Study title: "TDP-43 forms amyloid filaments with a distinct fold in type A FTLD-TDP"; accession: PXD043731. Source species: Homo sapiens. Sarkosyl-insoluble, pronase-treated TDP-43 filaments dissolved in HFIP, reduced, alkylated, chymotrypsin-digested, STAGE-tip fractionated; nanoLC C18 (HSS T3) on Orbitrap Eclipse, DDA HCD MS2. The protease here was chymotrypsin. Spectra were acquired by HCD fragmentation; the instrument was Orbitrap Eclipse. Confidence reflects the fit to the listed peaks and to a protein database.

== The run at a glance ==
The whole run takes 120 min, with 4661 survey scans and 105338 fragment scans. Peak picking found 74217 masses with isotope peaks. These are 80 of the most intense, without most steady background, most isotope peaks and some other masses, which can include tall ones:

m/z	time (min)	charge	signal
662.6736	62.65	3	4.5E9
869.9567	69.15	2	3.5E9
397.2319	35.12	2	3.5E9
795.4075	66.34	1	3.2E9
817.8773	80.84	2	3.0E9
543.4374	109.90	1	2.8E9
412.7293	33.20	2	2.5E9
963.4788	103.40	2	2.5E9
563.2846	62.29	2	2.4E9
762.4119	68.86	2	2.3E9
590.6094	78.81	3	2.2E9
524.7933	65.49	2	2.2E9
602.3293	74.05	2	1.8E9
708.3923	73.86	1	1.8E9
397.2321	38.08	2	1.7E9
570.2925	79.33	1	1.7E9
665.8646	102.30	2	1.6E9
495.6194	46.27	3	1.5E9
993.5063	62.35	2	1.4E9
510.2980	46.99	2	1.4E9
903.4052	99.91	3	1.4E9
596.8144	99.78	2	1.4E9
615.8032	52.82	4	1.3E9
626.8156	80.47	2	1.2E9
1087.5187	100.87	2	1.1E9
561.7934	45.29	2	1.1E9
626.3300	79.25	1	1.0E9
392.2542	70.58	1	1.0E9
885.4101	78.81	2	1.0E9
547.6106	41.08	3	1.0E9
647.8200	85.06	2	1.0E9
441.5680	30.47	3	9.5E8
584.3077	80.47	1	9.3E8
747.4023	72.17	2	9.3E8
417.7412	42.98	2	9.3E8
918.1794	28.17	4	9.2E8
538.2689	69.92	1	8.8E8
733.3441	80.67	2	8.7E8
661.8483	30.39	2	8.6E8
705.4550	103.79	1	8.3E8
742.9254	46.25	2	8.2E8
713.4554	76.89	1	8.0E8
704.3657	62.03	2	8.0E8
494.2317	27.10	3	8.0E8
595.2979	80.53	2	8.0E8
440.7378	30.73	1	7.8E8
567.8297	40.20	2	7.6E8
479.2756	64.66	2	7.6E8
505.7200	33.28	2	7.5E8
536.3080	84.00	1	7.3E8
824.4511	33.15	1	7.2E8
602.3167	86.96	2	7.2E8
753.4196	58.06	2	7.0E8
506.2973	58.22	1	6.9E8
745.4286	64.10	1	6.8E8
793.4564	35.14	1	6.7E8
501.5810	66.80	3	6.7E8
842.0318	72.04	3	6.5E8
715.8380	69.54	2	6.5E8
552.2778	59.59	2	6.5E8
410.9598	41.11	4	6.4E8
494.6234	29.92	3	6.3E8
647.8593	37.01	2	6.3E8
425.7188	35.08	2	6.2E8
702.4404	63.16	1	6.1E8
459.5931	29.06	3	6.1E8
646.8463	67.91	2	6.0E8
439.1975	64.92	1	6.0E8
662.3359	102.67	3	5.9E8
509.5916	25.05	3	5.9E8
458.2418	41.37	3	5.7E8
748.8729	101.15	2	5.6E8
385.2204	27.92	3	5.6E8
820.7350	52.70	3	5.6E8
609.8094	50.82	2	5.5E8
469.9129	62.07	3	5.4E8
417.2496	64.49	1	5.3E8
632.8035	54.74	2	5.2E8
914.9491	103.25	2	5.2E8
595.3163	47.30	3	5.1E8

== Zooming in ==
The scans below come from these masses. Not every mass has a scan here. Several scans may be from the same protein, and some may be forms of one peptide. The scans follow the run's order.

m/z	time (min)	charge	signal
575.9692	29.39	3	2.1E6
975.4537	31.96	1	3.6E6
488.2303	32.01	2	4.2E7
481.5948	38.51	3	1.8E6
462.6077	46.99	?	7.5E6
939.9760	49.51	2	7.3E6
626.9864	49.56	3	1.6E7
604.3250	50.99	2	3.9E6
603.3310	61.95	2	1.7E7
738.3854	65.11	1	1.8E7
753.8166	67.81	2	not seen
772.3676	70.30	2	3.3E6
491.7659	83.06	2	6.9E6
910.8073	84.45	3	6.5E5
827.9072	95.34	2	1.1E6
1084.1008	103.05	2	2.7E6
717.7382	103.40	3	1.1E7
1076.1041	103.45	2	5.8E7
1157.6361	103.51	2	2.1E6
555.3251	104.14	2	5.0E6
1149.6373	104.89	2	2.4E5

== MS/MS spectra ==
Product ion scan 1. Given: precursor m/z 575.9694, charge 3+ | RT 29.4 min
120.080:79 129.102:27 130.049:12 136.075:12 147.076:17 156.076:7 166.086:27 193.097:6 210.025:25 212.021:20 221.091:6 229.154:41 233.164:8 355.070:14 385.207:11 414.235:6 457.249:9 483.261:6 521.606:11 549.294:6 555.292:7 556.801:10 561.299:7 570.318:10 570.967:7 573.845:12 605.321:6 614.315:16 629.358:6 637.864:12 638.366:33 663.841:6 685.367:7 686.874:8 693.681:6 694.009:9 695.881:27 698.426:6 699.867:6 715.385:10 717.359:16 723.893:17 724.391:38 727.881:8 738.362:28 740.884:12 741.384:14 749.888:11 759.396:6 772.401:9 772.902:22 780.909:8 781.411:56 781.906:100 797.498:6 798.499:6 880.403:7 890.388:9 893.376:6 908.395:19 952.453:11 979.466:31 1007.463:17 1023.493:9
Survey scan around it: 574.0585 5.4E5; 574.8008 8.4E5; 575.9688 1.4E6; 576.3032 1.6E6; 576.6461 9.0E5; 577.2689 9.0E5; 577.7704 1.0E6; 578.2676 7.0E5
Assignment: DGRKIKVKGYEN[Deamidated]GNF
ID confidence: more likely than not, 80%
Other contenders: something else (less likely, 20%)
Source protein: Methylmalonate-semialdehyde/malonate-semialdehyde dehydrogenase [acylating], mitochondrial (ALDH6A1, Q02252), if the peptide is right
Peak annotations: [(120.080, "F immonium"), (136.075, "Y immonium"), (156.076, "b3-H2O^2"), (166.086, "y1"), (457.249, "b4"), (629.358, "b11-NH3^2"), (637.864, "b11^2"), (686.874, "b12-NH3^2"), (698.426, "b6"), (715.385, "b13-NH3^2"), (723.893, "b13^2"), (772.401, "b14-NH3^2"), (780.909, "b14^2"), (797.498, "b7")]

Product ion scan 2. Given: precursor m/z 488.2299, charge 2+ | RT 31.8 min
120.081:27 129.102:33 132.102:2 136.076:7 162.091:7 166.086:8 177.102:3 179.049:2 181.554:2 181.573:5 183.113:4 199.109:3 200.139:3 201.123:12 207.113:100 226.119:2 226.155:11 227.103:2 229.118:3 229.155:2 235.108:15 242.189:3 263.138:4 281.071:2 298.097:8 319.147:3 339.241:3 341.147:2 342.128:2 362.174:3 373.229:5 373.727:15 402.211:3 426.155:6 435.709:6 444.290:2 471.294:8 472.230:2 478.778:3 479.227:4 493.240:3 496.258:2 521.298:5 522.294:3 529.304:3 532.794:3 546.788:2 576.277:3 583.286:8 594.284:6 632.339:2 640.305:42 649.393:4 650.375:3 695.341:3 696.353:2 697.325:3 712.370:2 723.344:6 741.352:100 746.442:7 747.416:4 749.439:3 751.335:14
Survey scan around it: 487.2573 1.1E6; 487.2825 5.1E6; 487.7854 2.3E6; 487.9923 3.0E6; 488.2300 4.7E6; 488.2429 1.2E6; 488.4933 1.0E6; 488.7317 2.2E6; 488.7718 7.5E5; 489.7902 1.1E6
Assignment: SFTGSRSSF
ID confidence: almost certain, 99%
Source protein: Methylmalonate-semialdehyde/malonate-semialdehyde dehydrogenase [acylating], mitochondrial (ALDH6A1, Q02252)
Peak annotations: [(120.081, "F immonium"), (166.086, "y1"), (207.113, "a2"), (235.108, "b2"), (362.174, "b7^2"), (402.211, "TGSR internal"), (435.709, "y8-H2O^2"), (479.227, "precursor-H2O^2"), (583.286, "y5"), (640.305, "y6"), (723.344, "b7"), (741.352, "y7")]

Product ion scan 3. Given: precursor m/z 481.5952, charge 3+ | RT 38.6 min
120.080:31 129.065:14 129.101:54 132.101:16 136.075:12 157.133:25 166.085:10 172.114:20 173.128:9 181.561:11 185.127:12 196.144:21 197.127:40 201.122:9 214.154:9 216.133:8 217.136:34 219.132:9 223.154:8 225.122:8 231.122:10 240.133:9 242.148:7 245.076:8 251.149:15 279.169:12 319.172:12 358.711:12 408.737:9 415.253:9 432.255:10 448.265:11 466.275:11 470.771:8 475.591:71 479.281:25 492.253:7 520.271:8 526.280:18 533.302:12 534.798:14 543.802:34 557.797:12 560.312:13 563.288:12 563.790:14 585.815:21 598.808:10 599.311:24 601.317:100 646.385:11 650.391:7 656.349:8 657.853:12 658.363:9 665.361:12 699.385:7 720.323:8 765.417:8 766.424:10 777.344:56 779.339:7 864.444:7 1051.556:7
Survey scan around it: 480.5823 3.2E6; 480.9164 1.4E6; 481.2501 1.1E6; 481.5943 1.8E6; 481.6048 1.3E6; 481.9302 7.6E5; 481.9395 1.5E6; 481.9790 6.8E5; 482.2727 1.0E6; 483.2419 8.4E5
Assignment: QIDEQLRQIGSR
ID confidence: almost certain, 99%
Source protein: RNA-binding protein FXR1 (FXR1, P51114)
Peak annotations: [(214.154, "a2"), (225.122, "b2-NH3"), (242.148, "b2"), (319.172, "y3"), (358.711, "y6^2"), (415.253, "y7^2"), (432.255, "y4"), (470.771, "y8-NH3^2"), (475.591, "precursor-H2O^3"), (479.281, "y8^2"), (534.798, "y9-H2O^2"), (543.802, "y9^2"), (560.312, "y5"), (601.317, "y10^2"), (657.853, "y11^2"), (699.385, "y6-NH3")]

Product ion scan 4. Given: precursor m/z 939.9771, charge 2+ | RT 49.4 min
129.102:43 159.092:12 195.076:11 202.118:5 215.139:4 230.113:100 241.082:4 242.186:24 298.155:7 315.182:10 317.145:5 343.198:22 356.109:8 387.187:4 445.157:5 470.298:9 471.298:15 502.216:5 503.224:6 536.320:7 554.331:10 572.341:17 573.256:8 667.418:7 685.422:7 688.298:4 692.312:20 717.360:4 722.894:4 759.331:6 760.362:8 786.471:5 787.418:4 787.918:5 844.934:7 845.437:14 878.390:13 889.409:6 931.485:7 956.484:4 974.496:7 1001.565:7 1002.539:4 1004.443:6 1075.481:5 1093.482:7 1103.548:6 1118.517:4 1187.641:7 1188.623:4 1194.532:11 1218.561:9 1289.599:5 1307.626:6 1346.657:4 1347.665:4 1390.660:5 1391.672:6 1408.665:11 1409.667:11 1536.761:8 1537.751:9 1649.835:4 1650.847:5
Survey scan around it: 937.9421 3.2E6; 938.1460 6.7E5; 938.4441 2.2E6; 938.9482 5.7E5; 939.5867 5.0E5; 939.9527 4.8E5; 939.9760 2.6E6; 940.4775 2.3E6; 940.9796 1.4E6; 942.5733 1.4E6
Assignment: TQLKTITSQWKEEDAT
ID confidence: almost certain, 99%
Source protein: Methylmalonate-semialdehyde/malonate-semialdehyde dehydrogenase [acylating], mitochondrial (ALDH6A1, Q02252)
Peak annotations: [(159.092, "W immonium"), (202.118, "a2"), (215.139, "TI internal"), (230.113, "b2"), (242.186, "LK internal"), (315.182, "WK internal"), (317.145, "TSQ internal"), (343.198, "b3"), (387.187, "KEE internal"), (445.157, "EEDA internal"), (471.298, "b4"), (502.216, "KEED internal"), (503.224, "TSQW internal"), (554.331, "b5-H2O"), (572.341, "b5"), (667.418, "b6-H2O"), (685.422, "b6"), (692.312, "y6"), (722.894, "b12^2"), (760.362, "y13-NH3^2"), (786.471, "b7"), (787.418, "b13^2"), (787.918, "b13^2 isotope"), (844.934, "b14^2"), (845.437, "b14^2 isotope"), (878.390, "y7"), (1001.565, "b9"), (1075.481, "y9-H2O"), (1093.482, "y9"), (1187.641, "b10"), (1194.532, "y10"), (1289.599, "y11-H2O"), (1307.626, "y11"), (1390.660, "y12-H2O"), (1391.672, "y12-H2O isotope"), (1408.665, "y12"), (1409.667, "y12 isotope"), (1536.761, "y13"), (1649.835, "y14"), (1650.847, "y14 isotope")]

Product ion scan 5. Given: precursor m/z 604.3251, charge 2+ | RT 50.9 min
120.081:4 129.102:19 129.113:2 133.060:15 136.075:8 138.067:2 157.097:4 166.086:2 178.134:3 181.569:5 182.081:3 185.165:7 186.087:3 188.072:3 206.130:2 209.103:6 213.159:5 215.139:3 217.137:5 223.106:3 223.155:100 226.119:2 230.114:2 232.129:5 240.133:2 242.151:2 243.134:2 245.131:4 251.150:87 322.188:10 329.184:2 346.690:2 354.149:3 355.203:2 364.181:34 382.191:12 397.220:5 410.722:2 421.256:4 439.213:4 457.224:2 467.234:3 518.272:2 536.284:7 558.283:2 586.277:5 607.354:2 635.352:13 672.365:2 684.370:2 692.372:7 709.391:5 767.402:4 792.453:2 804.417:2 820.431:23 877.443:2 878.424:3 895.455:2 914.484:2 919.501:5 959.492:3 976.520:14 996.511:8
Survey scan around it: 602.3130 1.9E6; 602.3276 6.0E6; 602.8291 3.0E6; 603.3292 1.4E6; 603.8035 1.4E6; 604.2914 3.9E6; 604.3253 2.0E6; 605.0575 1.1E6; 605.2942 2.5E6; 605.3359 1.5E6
Assignment: AHLVDVGQVGVN
ID confidence: almost certain, 99%
Source protein: Methylmalonate-semialdehyde/malonate-semialdehyde dehydrogenase [acylating], mitochondrial (ALDH6A1, Q02252)
Peak annotations: [(133.060, "y1"), (209.103, "b2"), (232.129, "y2"), (322.188, "b3"), (346.690, "b7^2"), (410.722, "b8^2"), (421.256, "b4"), (518.272, "b5-H2O"), (536.284, "b5"), (607.354, "a6"), (635.352, "b6"), (672.365, "y7"), (692.372, "b7"), (820.431, "b8"), (919.501, "b9"), (959.492, "b10-NH3"), (976.520, "b10")]

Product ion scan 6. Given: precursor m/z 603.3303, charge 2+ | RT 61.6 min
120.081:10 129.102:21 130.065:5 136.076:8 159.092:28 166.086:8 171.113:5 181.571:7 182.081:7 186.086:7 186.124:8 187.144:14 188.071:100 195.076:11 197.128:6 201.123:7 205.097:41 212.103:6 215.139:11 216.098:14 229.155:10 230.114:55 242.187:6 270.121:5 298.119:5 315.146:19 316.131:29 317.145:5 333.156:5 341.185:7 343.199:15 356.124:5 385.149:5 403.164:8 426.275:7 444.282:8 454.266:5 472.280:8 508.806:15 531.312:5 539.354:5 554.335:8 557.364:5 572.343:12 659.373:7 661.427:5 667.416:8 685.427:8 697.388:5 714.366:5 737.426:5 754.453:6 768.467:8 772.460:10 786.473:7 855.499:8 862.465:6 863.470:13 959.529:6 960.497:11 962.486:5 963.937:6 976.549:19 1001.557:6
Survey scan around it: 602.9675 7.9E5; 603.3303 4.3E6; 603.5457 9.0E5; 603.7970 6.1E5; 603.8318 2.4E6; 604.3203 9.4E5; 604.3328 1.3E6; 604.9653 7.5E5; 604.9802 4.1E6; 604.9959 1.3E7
Compared with scan 4, this peptide measures about 673.29 Da lighter. The peaks in common include that scan's b2, b3, b5, b6, b7 and b9. Shifted by that mass: that scan's y7 to 205.097 (y1 here), y13 to 863.470 (y7 here), y14 to 976.549 (y8 here).
Assignment: TQLKTITSQW
ID confidence: almost certain, 99%
Source protein: Methylmalonate-semialdehyde/malonate-semialdehyde dehydrogenase [acylating], mitochondrial (ALDH6A1, Q02252)
Peak annotations: [(159.092, "W immonium"), (187.144, "TI-CO internal"), (197.128, "TI-H2O internal"), (205.097, "y1"), (212.103, "b2-H2O"), (215.139, "TI internal"), (216.098, "SQ internal"), (230.114, "b2"), (242.187, "LK internal"), (315.146, "y2-H2O"), (316.131, "y2-NH3"), (317.145, "TSQ internal"), (333.156, "y2"), (343.199, "b3"), (403.164, "y3-NH3"), (444.282, "KTIT internal"), (454.266, "b4-NH3"), (554.335, "b5-H2O"), (572.343, "b5"), (667.416, "b6-H2O"), (685.427, "b6"), (768.467, "b7-H2O"), (786.473, "b7"), (855.499, "b8-H2O"), (863.470, "y7"), (959.529, "y8-NH3"), (976.549, "y8"), (1001.557, "b9")]

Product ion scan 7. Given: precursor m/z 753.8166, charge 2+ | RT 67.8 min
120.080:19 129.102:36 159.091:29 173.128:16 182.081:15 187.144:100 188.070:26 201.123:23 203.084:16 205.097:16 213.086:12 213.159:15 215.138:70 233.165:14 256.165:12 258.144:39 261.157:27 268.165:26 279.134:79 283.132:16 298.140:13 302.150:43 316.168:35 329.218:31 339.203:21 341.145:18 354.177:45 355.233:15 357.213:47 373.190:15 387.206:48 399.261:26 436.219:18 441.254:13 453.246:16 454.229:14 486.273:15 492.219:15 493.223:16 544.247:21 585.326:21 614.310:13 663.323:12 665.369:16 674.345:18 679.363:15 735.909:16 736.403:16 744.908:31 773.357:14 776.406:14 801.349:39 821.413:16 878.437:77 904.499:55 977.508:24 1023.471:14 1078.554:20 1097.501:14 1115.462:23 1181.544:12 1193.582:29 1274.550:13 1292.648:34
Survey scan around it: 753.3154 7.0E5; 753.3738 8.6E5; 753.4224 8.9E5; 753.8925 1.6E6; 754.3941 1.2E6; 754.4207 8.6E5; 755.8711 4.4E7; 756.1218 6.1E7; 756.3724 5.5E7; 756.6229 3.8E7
Assignment: SRANDQEPC[Carbamidomethyl]GWW via the M+1 peak
ID confidence: more likely than not, 75%
Other contenders: something else (less likely, 25%)
Source protein: RNA-binding protein FXR1 (FXR1, P51114), if the peptide is right
Peak annotations: [(159.091, "W immonium"), (205.097, "y1"), (544.247, "b5"), (773.357, "a7"), (801.349, "b7"), (1115.462, "b10")]

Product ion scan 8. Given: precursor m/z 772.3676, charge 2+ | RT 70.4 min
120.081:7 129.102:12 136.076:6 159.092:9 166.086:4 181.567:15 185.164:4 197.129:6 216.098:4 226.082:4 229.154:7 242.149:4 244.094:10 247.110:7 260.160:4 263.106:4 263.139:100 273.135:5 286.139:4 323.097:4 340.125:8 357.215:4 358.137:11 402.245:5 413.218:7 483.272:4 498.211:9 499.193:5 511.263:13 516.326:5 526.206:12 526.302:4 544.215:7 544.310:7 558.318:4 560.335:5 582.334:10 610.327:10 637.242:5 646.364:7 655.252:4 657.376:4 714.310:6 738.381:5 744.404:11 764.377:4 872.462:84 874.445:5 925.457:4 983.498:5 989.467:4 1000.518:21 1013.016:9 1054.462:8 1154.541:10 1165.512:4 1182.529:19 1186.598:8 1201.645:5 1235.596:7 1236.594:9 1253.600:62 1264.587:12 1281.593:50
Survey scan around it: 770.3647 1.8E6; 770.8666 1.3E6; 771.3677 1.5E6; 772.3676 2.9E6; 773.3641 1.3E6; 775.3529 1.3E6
Assignment: ENNWQPERQVPF
ID confidence: almost certain, 99%
Source protein: RNA-binding protein FXR1 (FXR1, P51114)
Peak annotations: [(120.081, "F immonium"), (159.092, "W immonium"), (166.086, "y1"), (197.129, "VP internal"), (216.098, "a2"), (226.082, "b2-H2O"), (244.094, "b2"), (263.139, "y2"), (340.125, "b3-H2O"), (358.137, "b3"), (511.263, "QPER internal"), (526.206, "b4-H2O"), (544.215, "b4"), (610.327, "PERQV internal"), (646.364, "y5"), (655.252, "b5-NH3"), (872.462, "y7"), (983.498, "y8-NH3"), (1000.518, "y8"), (1054.462, "b8"), (1165.512, "b9-NH3"), (1182.529, "b9"), (1186.598, "y9"), (1253.600, "a10"), (1281.593, "b10")]

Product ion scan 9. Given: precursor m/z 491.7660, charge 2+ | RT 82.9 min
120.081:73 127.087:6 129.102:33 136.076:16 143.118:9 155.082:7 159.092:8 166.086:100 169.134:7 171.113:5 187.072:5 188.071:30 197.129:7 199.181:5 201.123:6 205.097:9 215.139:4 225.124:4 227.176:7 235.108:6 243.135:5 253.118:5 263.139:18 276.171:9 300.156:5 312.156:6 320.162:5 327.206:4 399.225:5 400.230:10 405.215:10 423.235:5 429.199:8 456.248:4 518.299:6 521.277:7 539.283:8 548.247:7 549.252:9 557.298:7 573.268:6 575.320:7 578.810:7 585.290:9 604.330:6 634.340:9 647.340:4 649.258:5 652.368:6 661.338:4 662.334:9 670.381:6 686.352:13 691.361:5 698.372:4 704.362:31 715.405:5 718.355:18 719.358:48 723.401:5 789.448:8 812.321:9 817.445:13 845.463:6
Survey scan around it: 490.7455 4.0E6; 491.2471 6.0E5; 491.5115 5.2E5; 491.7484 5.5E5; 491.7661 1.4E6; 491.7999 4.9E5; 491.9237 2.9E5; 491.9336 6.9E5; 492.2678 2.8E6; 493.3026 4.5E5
Assignment: LTPSGFTIF
ID confidence: highly likely, 85%
Other contenders: EFKIGELF (less likely, 5%)
The fragments do not clearly separate these candidates.
Source protein: Cytotoxic and regulatory T-cell molecule (CRTAM, O95727)
Peak annotations for the leading candidate: [(120.081, "F immonium"), (166.086, "y1"), (197.129, "b2-H2O"), (215.139, "b2"), (399.225, "b4"), (456.248, "b5"), (686.352, "b7-H2O"), (704.362, "b7"), (789.448, "a8"), (817.445, "b8")]

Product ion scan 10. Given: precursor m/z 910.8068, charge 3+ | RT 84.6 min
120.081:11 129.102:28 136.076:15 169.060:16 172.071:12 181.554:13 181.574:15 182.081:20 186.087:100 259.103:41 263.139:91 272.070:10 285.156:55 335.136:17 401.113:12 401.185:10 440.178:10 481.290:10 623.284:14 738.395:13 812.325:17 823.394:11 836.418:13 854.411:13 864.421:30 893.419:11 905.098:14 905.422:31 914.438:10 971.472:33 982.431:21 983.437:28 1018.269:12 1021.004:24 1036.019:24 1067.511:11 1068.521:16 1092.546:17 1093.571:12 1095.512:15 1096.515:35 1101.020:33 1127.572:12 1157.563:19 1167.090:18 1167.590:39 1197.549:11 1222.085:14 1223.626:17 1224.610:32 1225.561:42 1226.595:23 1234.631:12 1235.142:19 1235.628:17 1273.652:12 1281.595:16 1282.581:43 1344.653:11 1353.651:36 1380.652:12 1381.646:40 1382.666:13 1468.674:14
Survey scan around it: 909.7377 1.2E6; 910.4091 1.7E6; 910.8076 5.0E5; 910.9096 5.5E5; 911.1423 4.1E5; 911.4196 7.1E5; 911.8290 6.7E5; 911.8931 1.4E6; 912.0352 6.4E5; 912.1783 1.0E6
Assignment: GQVISGQEVVREIENQKTDAASKPF
ID confidence: about even, 60%
Other contenders: something else (about even, 40%)
Source protein: Peptidyl-prolyl cis-trans isomerase G (PPIG, Q13427), if the peptide is right
Peak annotations: [(120.081, "F immonium"), (169.060, "b2-NH3"), (186.087, "b2"), (263.139, "y2"), (285.156, "b3"), (836.418, "y8"), (1167.090, "y21^2"), (1167.590, "y21^2 isotope"), (1223.626, "y22^2"), (1234.631, "b23^2"), (1235.142, "b23^2 isotope")]

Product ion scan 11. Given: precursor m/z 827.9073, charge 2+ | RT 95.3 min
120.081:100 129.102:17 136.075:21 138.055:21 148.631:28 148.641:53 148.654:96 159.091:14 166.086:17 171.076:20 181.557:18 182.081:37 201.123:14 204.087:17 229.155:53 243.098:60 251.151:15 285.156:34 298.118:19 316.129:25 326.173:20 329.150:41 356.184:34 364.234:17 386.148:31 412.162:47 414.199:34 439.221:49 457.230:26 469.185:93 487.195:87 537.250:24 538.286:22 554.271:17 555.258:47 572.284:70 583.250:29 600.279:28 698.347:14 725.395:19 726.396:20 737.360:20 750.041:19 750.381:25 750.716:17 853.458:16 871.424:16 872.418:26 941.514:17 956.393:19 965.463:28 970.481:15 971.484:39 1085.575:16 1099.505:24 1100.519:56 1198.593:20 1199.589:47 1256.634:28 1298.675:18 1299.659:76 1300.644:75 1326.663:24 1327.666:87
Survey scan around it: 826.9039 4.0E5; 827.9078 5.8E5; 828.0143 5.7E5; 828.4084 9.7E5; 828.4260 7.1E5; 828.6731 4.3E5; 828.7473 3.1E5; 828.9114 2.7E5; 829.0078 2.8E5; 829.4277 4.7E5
Assignment: [Acetyl]-AELTVEVRGSNGAFY
ID confidence: almost certain, 99%
Source protein: RNA-binding protein FXR1 (FXR1, P51114)
Peak annotations: [(120.081, "F immonium"), (136.075, "Y immonium"), (182.081, "y1"), (243.098, "b2"), (329.150, "y2"), (356.184, "b3"), (439.221, "b4-H2O"), (457.230, "b4"), (538.286, "b5-H2O"), (698.347, "y13-NH3^2"), (737.360, "b14^2"), (970.481, "y9"), (1099.505, "y10"), (1198.593, "b11"), (1298.675, "a13"), (1326.663, "b13")]

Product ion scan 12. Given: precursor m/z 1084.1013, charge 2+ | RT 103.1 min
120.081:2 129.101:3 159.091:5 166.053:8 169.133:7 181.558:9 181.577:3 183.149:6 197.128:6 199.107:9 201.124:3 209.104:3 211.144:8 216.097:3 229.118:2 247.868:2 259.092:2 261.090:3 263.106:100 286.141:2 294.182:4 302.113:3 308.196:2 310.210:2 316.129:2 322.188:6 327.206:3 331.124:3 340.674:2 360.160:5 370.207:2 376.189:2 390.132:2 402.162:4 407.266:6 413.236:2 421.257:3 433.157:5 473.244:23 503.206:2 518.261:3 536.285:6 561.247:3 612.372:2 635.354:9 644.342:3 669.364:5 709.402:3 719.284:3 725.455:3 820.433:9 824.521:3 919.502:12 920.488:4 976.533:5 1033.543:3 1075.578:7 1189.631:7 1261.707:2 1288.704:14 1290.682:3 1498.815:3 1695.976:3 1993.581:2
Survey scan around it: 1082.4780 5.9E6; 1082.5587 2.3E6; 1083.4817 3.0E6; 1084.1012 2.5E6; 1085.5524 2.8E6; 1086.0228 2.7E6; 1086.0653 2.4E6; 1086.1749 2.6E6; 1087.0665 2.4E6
Relative to scan 5, this peptide measures about 959.55 Da heavier. Shared peaks include that scan's b2, b3, b4, b5, b6, b8, b9 and b10.
Assignment: AHLVDVGQVGVNVPIPVPLPM[Oxidation]
ID confidence: highly likely, 90%
Other contenders: AHLVDVGQVGVNVPIPVPLP[Oxidation]M (less likely, 10%)
The fragments leave the site open.
Source protein: Methylmalonate-semialdehyde/malonate-semialdehyde dehydrogenase [acylating], mitochondrial (ALDH6A1, Q02252)
Peak annotations for the leading candidate: [(166.053, "y1"), (169.133, "VP-CO internal"), (183.149, "PI-CO internal"), (197.128, "VP internal"), (199.107, "y2-CH4SO"), (209.104, "b2"), (211.144, "PI internal"), (263.106, "y2"), (294.182, "PVP internal"), (308.196, "PIP internal"), (322.188, "b3"), (370.207, "VGVN internal"), (376.189, "y3"), (407.266, "VPIP internal"), (421.257, "b4"), (473.244, "y4"), (536.285, "b5"), (635.354, "b6"), (669.364, "y6"), (820.433, "b8"), (919.502, "b9"), (976.533, "b10"), (1075.578, "b11"), (1189.631, "b12"), (1288.704, "b13")]

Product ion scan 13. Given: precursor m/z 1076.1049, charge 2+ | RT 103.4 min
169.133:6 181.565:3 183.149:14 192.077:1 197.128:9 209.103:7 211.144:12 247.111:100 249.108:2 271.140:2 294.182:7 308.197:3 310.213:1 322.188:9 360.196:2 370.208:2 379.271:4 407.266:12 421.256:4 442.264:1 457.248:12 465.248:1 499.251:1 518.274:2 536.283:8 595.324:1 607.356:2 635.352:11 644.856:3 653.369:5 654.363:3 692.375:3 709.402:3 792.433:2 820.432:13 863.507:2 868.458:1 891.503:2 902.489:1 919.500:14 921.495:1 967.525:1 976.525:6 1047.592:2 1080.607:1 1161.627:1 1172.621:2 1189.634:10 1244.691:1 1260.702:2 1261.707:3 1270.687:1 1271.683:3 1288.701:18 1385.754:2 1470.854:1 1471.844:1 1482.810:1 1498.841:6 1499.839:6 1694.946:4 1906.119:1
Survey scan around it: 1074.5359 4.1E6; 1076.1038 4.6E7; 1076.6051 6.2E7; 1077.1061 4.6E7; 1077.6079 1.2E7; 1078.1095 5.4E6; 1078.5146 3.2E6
Against scan 12, the neutral mass is about 15.99 Da lighter. The peaks in common include that scan's b4, b5, b6, b8, b9, b10, b12 and b13. Shifted by that mass: scan 12's y2 to 247.111, y3 to 360.196, y4 to 457.248, y6 to 653.369.
Assignment: AHLVDVGQVGVNVPIPVPLPM
ID confidence: almost certain, 99%
Source protein: Methylmalonate-semialdehyde/malonate-semialdehyde dehydrogenase [acylating], mitochondrial (ALDH6A1, Q02252)
Peak annotations: [(169.133, "VP-CO internal"), (183.149, "PI-CO internal"), (197.128, "VP internal"), (209.103, "b2"), (211.144, "PI internal"), (247.111, "y2"), (271.140, "GVN internal"), (294.182, "PVP internal"), (308.197, "PIP internal"), (310.213, "VPI internal"), (322.188, "b3"), (360.196, "y3"), (370.208, "VGVN internal"), (407.266, "VPIP internal"), (421.256, "b4"), (457.248, "y4"), (465.248, "HLVD internal"), (518.274, "b5-H2O"), (536.283, "b5"), (595.324, "b12^2"), (607.356, "a6"), (635.352, "b6"), (644.856, "b13^2"), (653.369, "y6"), (692.375, "b7"), (792.433, "a8"), (820.432, "b8"), (863.507, "y8"), (891.503, "a9"), (919.500, "b9"), (976.525, "b10"), (1189.634, "b12"), (1260.702, "a13"), (1261.707, "a13 isotope"), (1270.687, "b13-H2O"), (1271.683, "b13-NH3"), (1288.701, "b13"), (1385.754, "b14"), (1470.854, "a15"), (1498.841, "b15"), (1499.839, "y15-NH3")]

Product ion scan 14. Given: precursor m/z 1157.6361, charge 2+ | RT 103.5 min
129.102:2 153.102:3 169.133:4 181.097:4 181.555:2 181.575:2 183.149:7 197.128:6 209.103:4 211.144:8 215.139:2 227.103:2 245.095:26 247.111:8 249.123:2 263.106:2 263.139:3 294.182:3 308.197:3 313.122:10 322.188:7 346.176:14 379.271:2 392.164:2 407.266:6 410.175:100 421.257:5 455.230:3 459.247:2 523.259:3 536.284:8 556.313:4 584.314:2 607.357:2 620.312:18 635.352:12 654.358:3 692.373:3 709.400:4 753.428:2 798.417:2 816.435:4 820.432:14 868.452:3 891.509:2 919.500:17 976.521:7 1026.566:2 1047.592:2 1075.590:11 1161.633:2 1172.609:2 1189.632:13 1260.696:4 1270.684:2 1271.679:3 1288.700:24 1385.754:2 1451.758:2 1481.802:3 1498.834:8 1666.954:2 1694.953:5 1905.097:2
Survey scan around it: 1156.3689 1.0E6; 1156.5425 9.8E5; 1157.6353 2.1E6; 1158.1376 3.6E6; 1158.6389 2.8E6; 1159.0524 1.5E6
Against scan 12, this peptide measures about 147.07 Da heavier. Shared peaks include scan 12's b5, b6, b8, b9, b10, b11, b12 and b13. Moved by the same mass: scan 12's y1 to 313.122 (y2 here), y2 to 410.175 (y3 here), y3 to 523.259 (y4 here), y4 to 620.312 (y5 here), y6 to 816.435 (y7 here).
Assignment: AHLVDVGQVGVNVPIPVPLPM[Oxidation]F
ID confidence: almost certain, 99%
Source protein: Methylmalonate-semialdehyde/malonate-semialdehyde dehydrogenase [acylating], mitochondrial (ALDH6A1, Q02252)
Peak annotations: [(169.133, "VP-CO internal"), (183.149, "PI-CO internal"), (197.128, "VP internal"), (209.103, "b2"), (211.144, "PI internal"), (245.095, "PM[Oxidation] internal"), (249.123, "y2-CH4SO"), (294.182, "PVP internal"), (308.197, "PIP internal"), (313.122, "y2"), (322.188, "b3"), (346.176, "y3-CH4SO"), (392.164, "y3-H2O"), (407.266, "VPIP internal"), (410.175, "y3"), (421.257, "b4"), (455.230, "PLPM[Oxidation] internal"), (523.259, "y4"), (536.284, "b5"), (556.313, "y5-CH4SO"), (607.357, "a6"), (620.312, "y5"), (635.352, "b6"), (692.373, "b7"), (816.435, "y7"), (820.432, "b8"), (891.509, "a9"), (919.500, "b9"), (976.521, "b10"), (1026.566, "y9"), (1047.592, "a11"), (1075.590, "b11"), (1161.633, "a12"), (1172.609, "b12-NH3"), (1189.632, "b12"), (1270.684, "b13-H2O"), (1271.679, "b13-NH3"), (1288.700, "b13"), (1385.754, "b14"), (1481.802, "b15-NH3"), (1498.834, "b15"), (1694.953, "b17"), (1905.097, "b19")]

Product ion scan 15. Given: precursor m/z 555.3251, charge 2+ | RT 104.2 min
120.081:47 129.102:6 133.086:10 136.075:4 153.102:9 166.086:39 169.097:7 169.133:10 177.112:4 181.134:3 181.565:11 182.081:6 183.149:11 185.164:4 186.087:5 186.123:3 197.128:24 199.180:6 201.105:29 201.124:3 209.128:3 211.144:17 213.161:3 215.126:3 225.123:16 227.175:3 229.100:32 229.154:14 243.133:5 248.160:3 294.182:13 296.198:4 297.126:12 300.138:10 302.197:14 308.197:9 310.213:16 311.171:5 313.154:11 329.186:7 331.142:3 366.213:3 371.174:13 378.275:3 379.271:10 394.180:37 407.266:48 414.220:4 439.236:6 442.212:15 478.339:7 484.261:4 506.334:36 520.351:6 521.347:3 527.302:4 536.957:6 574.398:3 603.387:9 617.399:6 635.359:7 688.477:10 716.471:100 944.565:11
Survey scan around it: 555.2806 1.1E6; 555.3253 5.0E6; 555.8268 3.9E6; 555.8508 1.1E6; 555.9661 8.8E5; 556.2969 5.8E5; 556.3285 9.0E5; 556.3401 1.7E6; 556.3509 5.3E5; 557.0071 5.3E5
Assignment: VPIPVPLPMF
ID confidence: almost certain, 98%
Source protein: Methylmalonate-semialdehyde/malonate-semialdehyde dehydrogenase [acylating], mitochondrial (ALDH6A1, Q02252)
Peak annotations: [(120.081, "F immonium"), (166.086, "y1"), (169.133, "a2"), (183.149, "PI-CO internal"), (197.128, "b2"), (201.105, "PM-CO internal"), (211.144, "PI internal"), (229.100, "PM internal"), (294.182, "PVP internal"), (297.126, "y2"), (308.197, "PIP internal"), (310.213, "b3"), (379.271, "a4"), (394.180, "y3"), (407.266, "b4"), (439.236, "PLPM internal"), (478.339, "a5"), (506.334, "b5"), (603.387, "b6"), (617.399, "PIPVPL internal"), (635.359, "PVPLPM internal"), (688.477, "a7"), (716.471, "b7"), (944.565, "b9")]

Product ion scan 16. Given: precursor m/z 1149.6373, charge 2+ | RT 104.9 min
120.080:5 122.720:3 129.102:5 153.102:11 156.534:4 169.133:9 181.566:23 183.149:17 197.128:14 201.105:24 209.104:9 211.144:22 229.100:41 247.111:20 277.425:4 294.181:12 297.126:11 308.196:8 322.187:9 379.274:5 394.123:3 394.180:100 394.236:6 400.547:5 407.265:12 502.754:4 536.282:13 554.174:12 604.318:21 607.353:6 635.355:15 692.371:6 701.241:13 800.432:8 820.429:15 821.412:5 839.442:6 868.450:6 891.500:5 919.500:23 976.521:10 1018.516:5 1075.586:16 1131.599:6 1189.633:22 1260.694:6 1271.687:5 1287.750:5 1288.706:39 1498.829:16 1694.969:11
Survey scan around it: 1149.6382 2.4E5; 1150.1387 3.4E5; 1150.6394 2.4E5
Compared with scan 14, this peptide measures about 16.00 Da lighter. Recurring here: scan 14's b8, b9, b10, b11, b12, b13, b15 and b17. Shifted by that mass: scan 14's y2 to 297.126, y3 to 394.180, y5 to 604.318, y7 to 800.432.
Assignment: AHLVDVGQVGVNVPIPVPLPMF
ID confidence: almost certain, 99%
Source protein: Methylmalonate-semialdehyde/malonate-semialdehyde dehydrogenase [acylating], mitochondrial (ALDH6A1, Q02252)
Peak annotations: [(120.080, "F immonium"), (169.133, "VP-CO internal"), (183.149, "PI-CO internal"), (197.128, "VP internal"), (201.105, "PM-CO internal"), (209.104, "b2"), (211.144, "PI internal"), (229.100, "PM internal"), (294.181, "PVP internal"), (297.126, "y2"), (308.196, "PIP internal"), (322.187, "b3"), (394.180, "y3"), (407.265, "VPIP internal"), (536.282, "b5"), (604.318, "y5"), (607.353, "a6"), (635.355, "b6"), (692.371, "b7"), (800.432, "y7"), (820.429, "b8"), (891.500, "a9"), (919.500, "b9"), (976.521, "b10"), (1075.586, "b11"), (1189.633, "b12"), (1271.687, "b13-NH3"), (1288.706, "b13"), (1498.829, "b15"), (1694.969, "b17")]

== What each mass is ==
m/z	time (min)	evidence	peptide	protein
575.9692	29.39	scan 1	DGRKIKVKGYEN[Deamidated]GNF (uncertain)	ALDH6A1, if the peptide is right
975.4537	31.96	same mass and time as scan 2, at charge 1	SFTGSRSSF	ALDH6A1
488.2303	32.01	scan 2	SFTGSRSSF	ALDH6A1
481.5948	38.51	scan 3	QIDEQLRQIGSR	FXR1
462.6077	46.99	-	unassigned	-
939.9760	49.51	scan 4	TQLKTITSQWKEEDAT	ALDH6A1
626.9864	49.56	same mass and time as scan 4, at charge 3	TQLKTITSQWKEEDAT	ALDH6A1
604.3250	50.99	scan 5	AHLVDVGQVGVN	ALDH6A1
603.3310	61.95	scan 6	TQLKTITSQW	ALDH6A1
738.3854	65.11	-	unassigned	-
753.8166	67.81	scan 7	SRANDQEPC[Carbamidomethyl]GWW via the M+1 peak (uncertain)	FXR1, if the peptide is right
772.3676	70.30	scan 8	ENNWQPERQVPF	FXR1
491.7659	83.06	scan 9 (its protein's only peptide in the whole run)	LTPSGFTIF	CRTAM (rests on one peptide)
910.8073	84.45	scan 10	GQVISGQEVVREIENQKTDAASKPF (uncertain)	PPIG, if the peptide is right
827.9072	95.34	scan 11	[Acetyl]-AELTVEVRGSNGAFY	FXR1
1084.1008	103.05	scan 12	AHLVDVGQVGVNVPIPVPLPM[Oxidation] (site uncertain)	ALDH6A1
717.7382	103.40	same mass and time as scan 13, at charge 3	AHLVDVGQVGVNVPIPVPLPM	ALDH6A1
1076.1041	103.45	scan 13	AHLVDVGQVGVNVPIPVPLPM	ALDH6A1
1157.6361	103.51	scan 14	AHLVDVGQVGVNVPIPVPLPM[Oxidation]F	ALDH6A1
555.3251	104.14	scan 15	VPIPVPLPMF	ALDH6A1
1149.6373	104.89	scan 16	AHLVDVGQVGVNVPIPVPLPMF	ALDH6A1

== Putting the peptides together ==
- Scans 2, 4, 5, 6, 12, 13, 14, 15 and 16: 7 peptides of Methylmalonate-semialdehyde/malonate-semialdehyde dehydrogenase [acylating], mitochondrial (ALDH6A1, Q02252). These scans cover residues 461-491 and 507-522 of its 535 residues. Scan 1 may belong here too.
- Scans 3, 8 and 11: 3 peptides of RNA-binding protein FXR1 (FXR1, P51114). These scans cover residues 2-16, 33-44 and 370-381 of its 621 residues. Scan 7 may belong here too.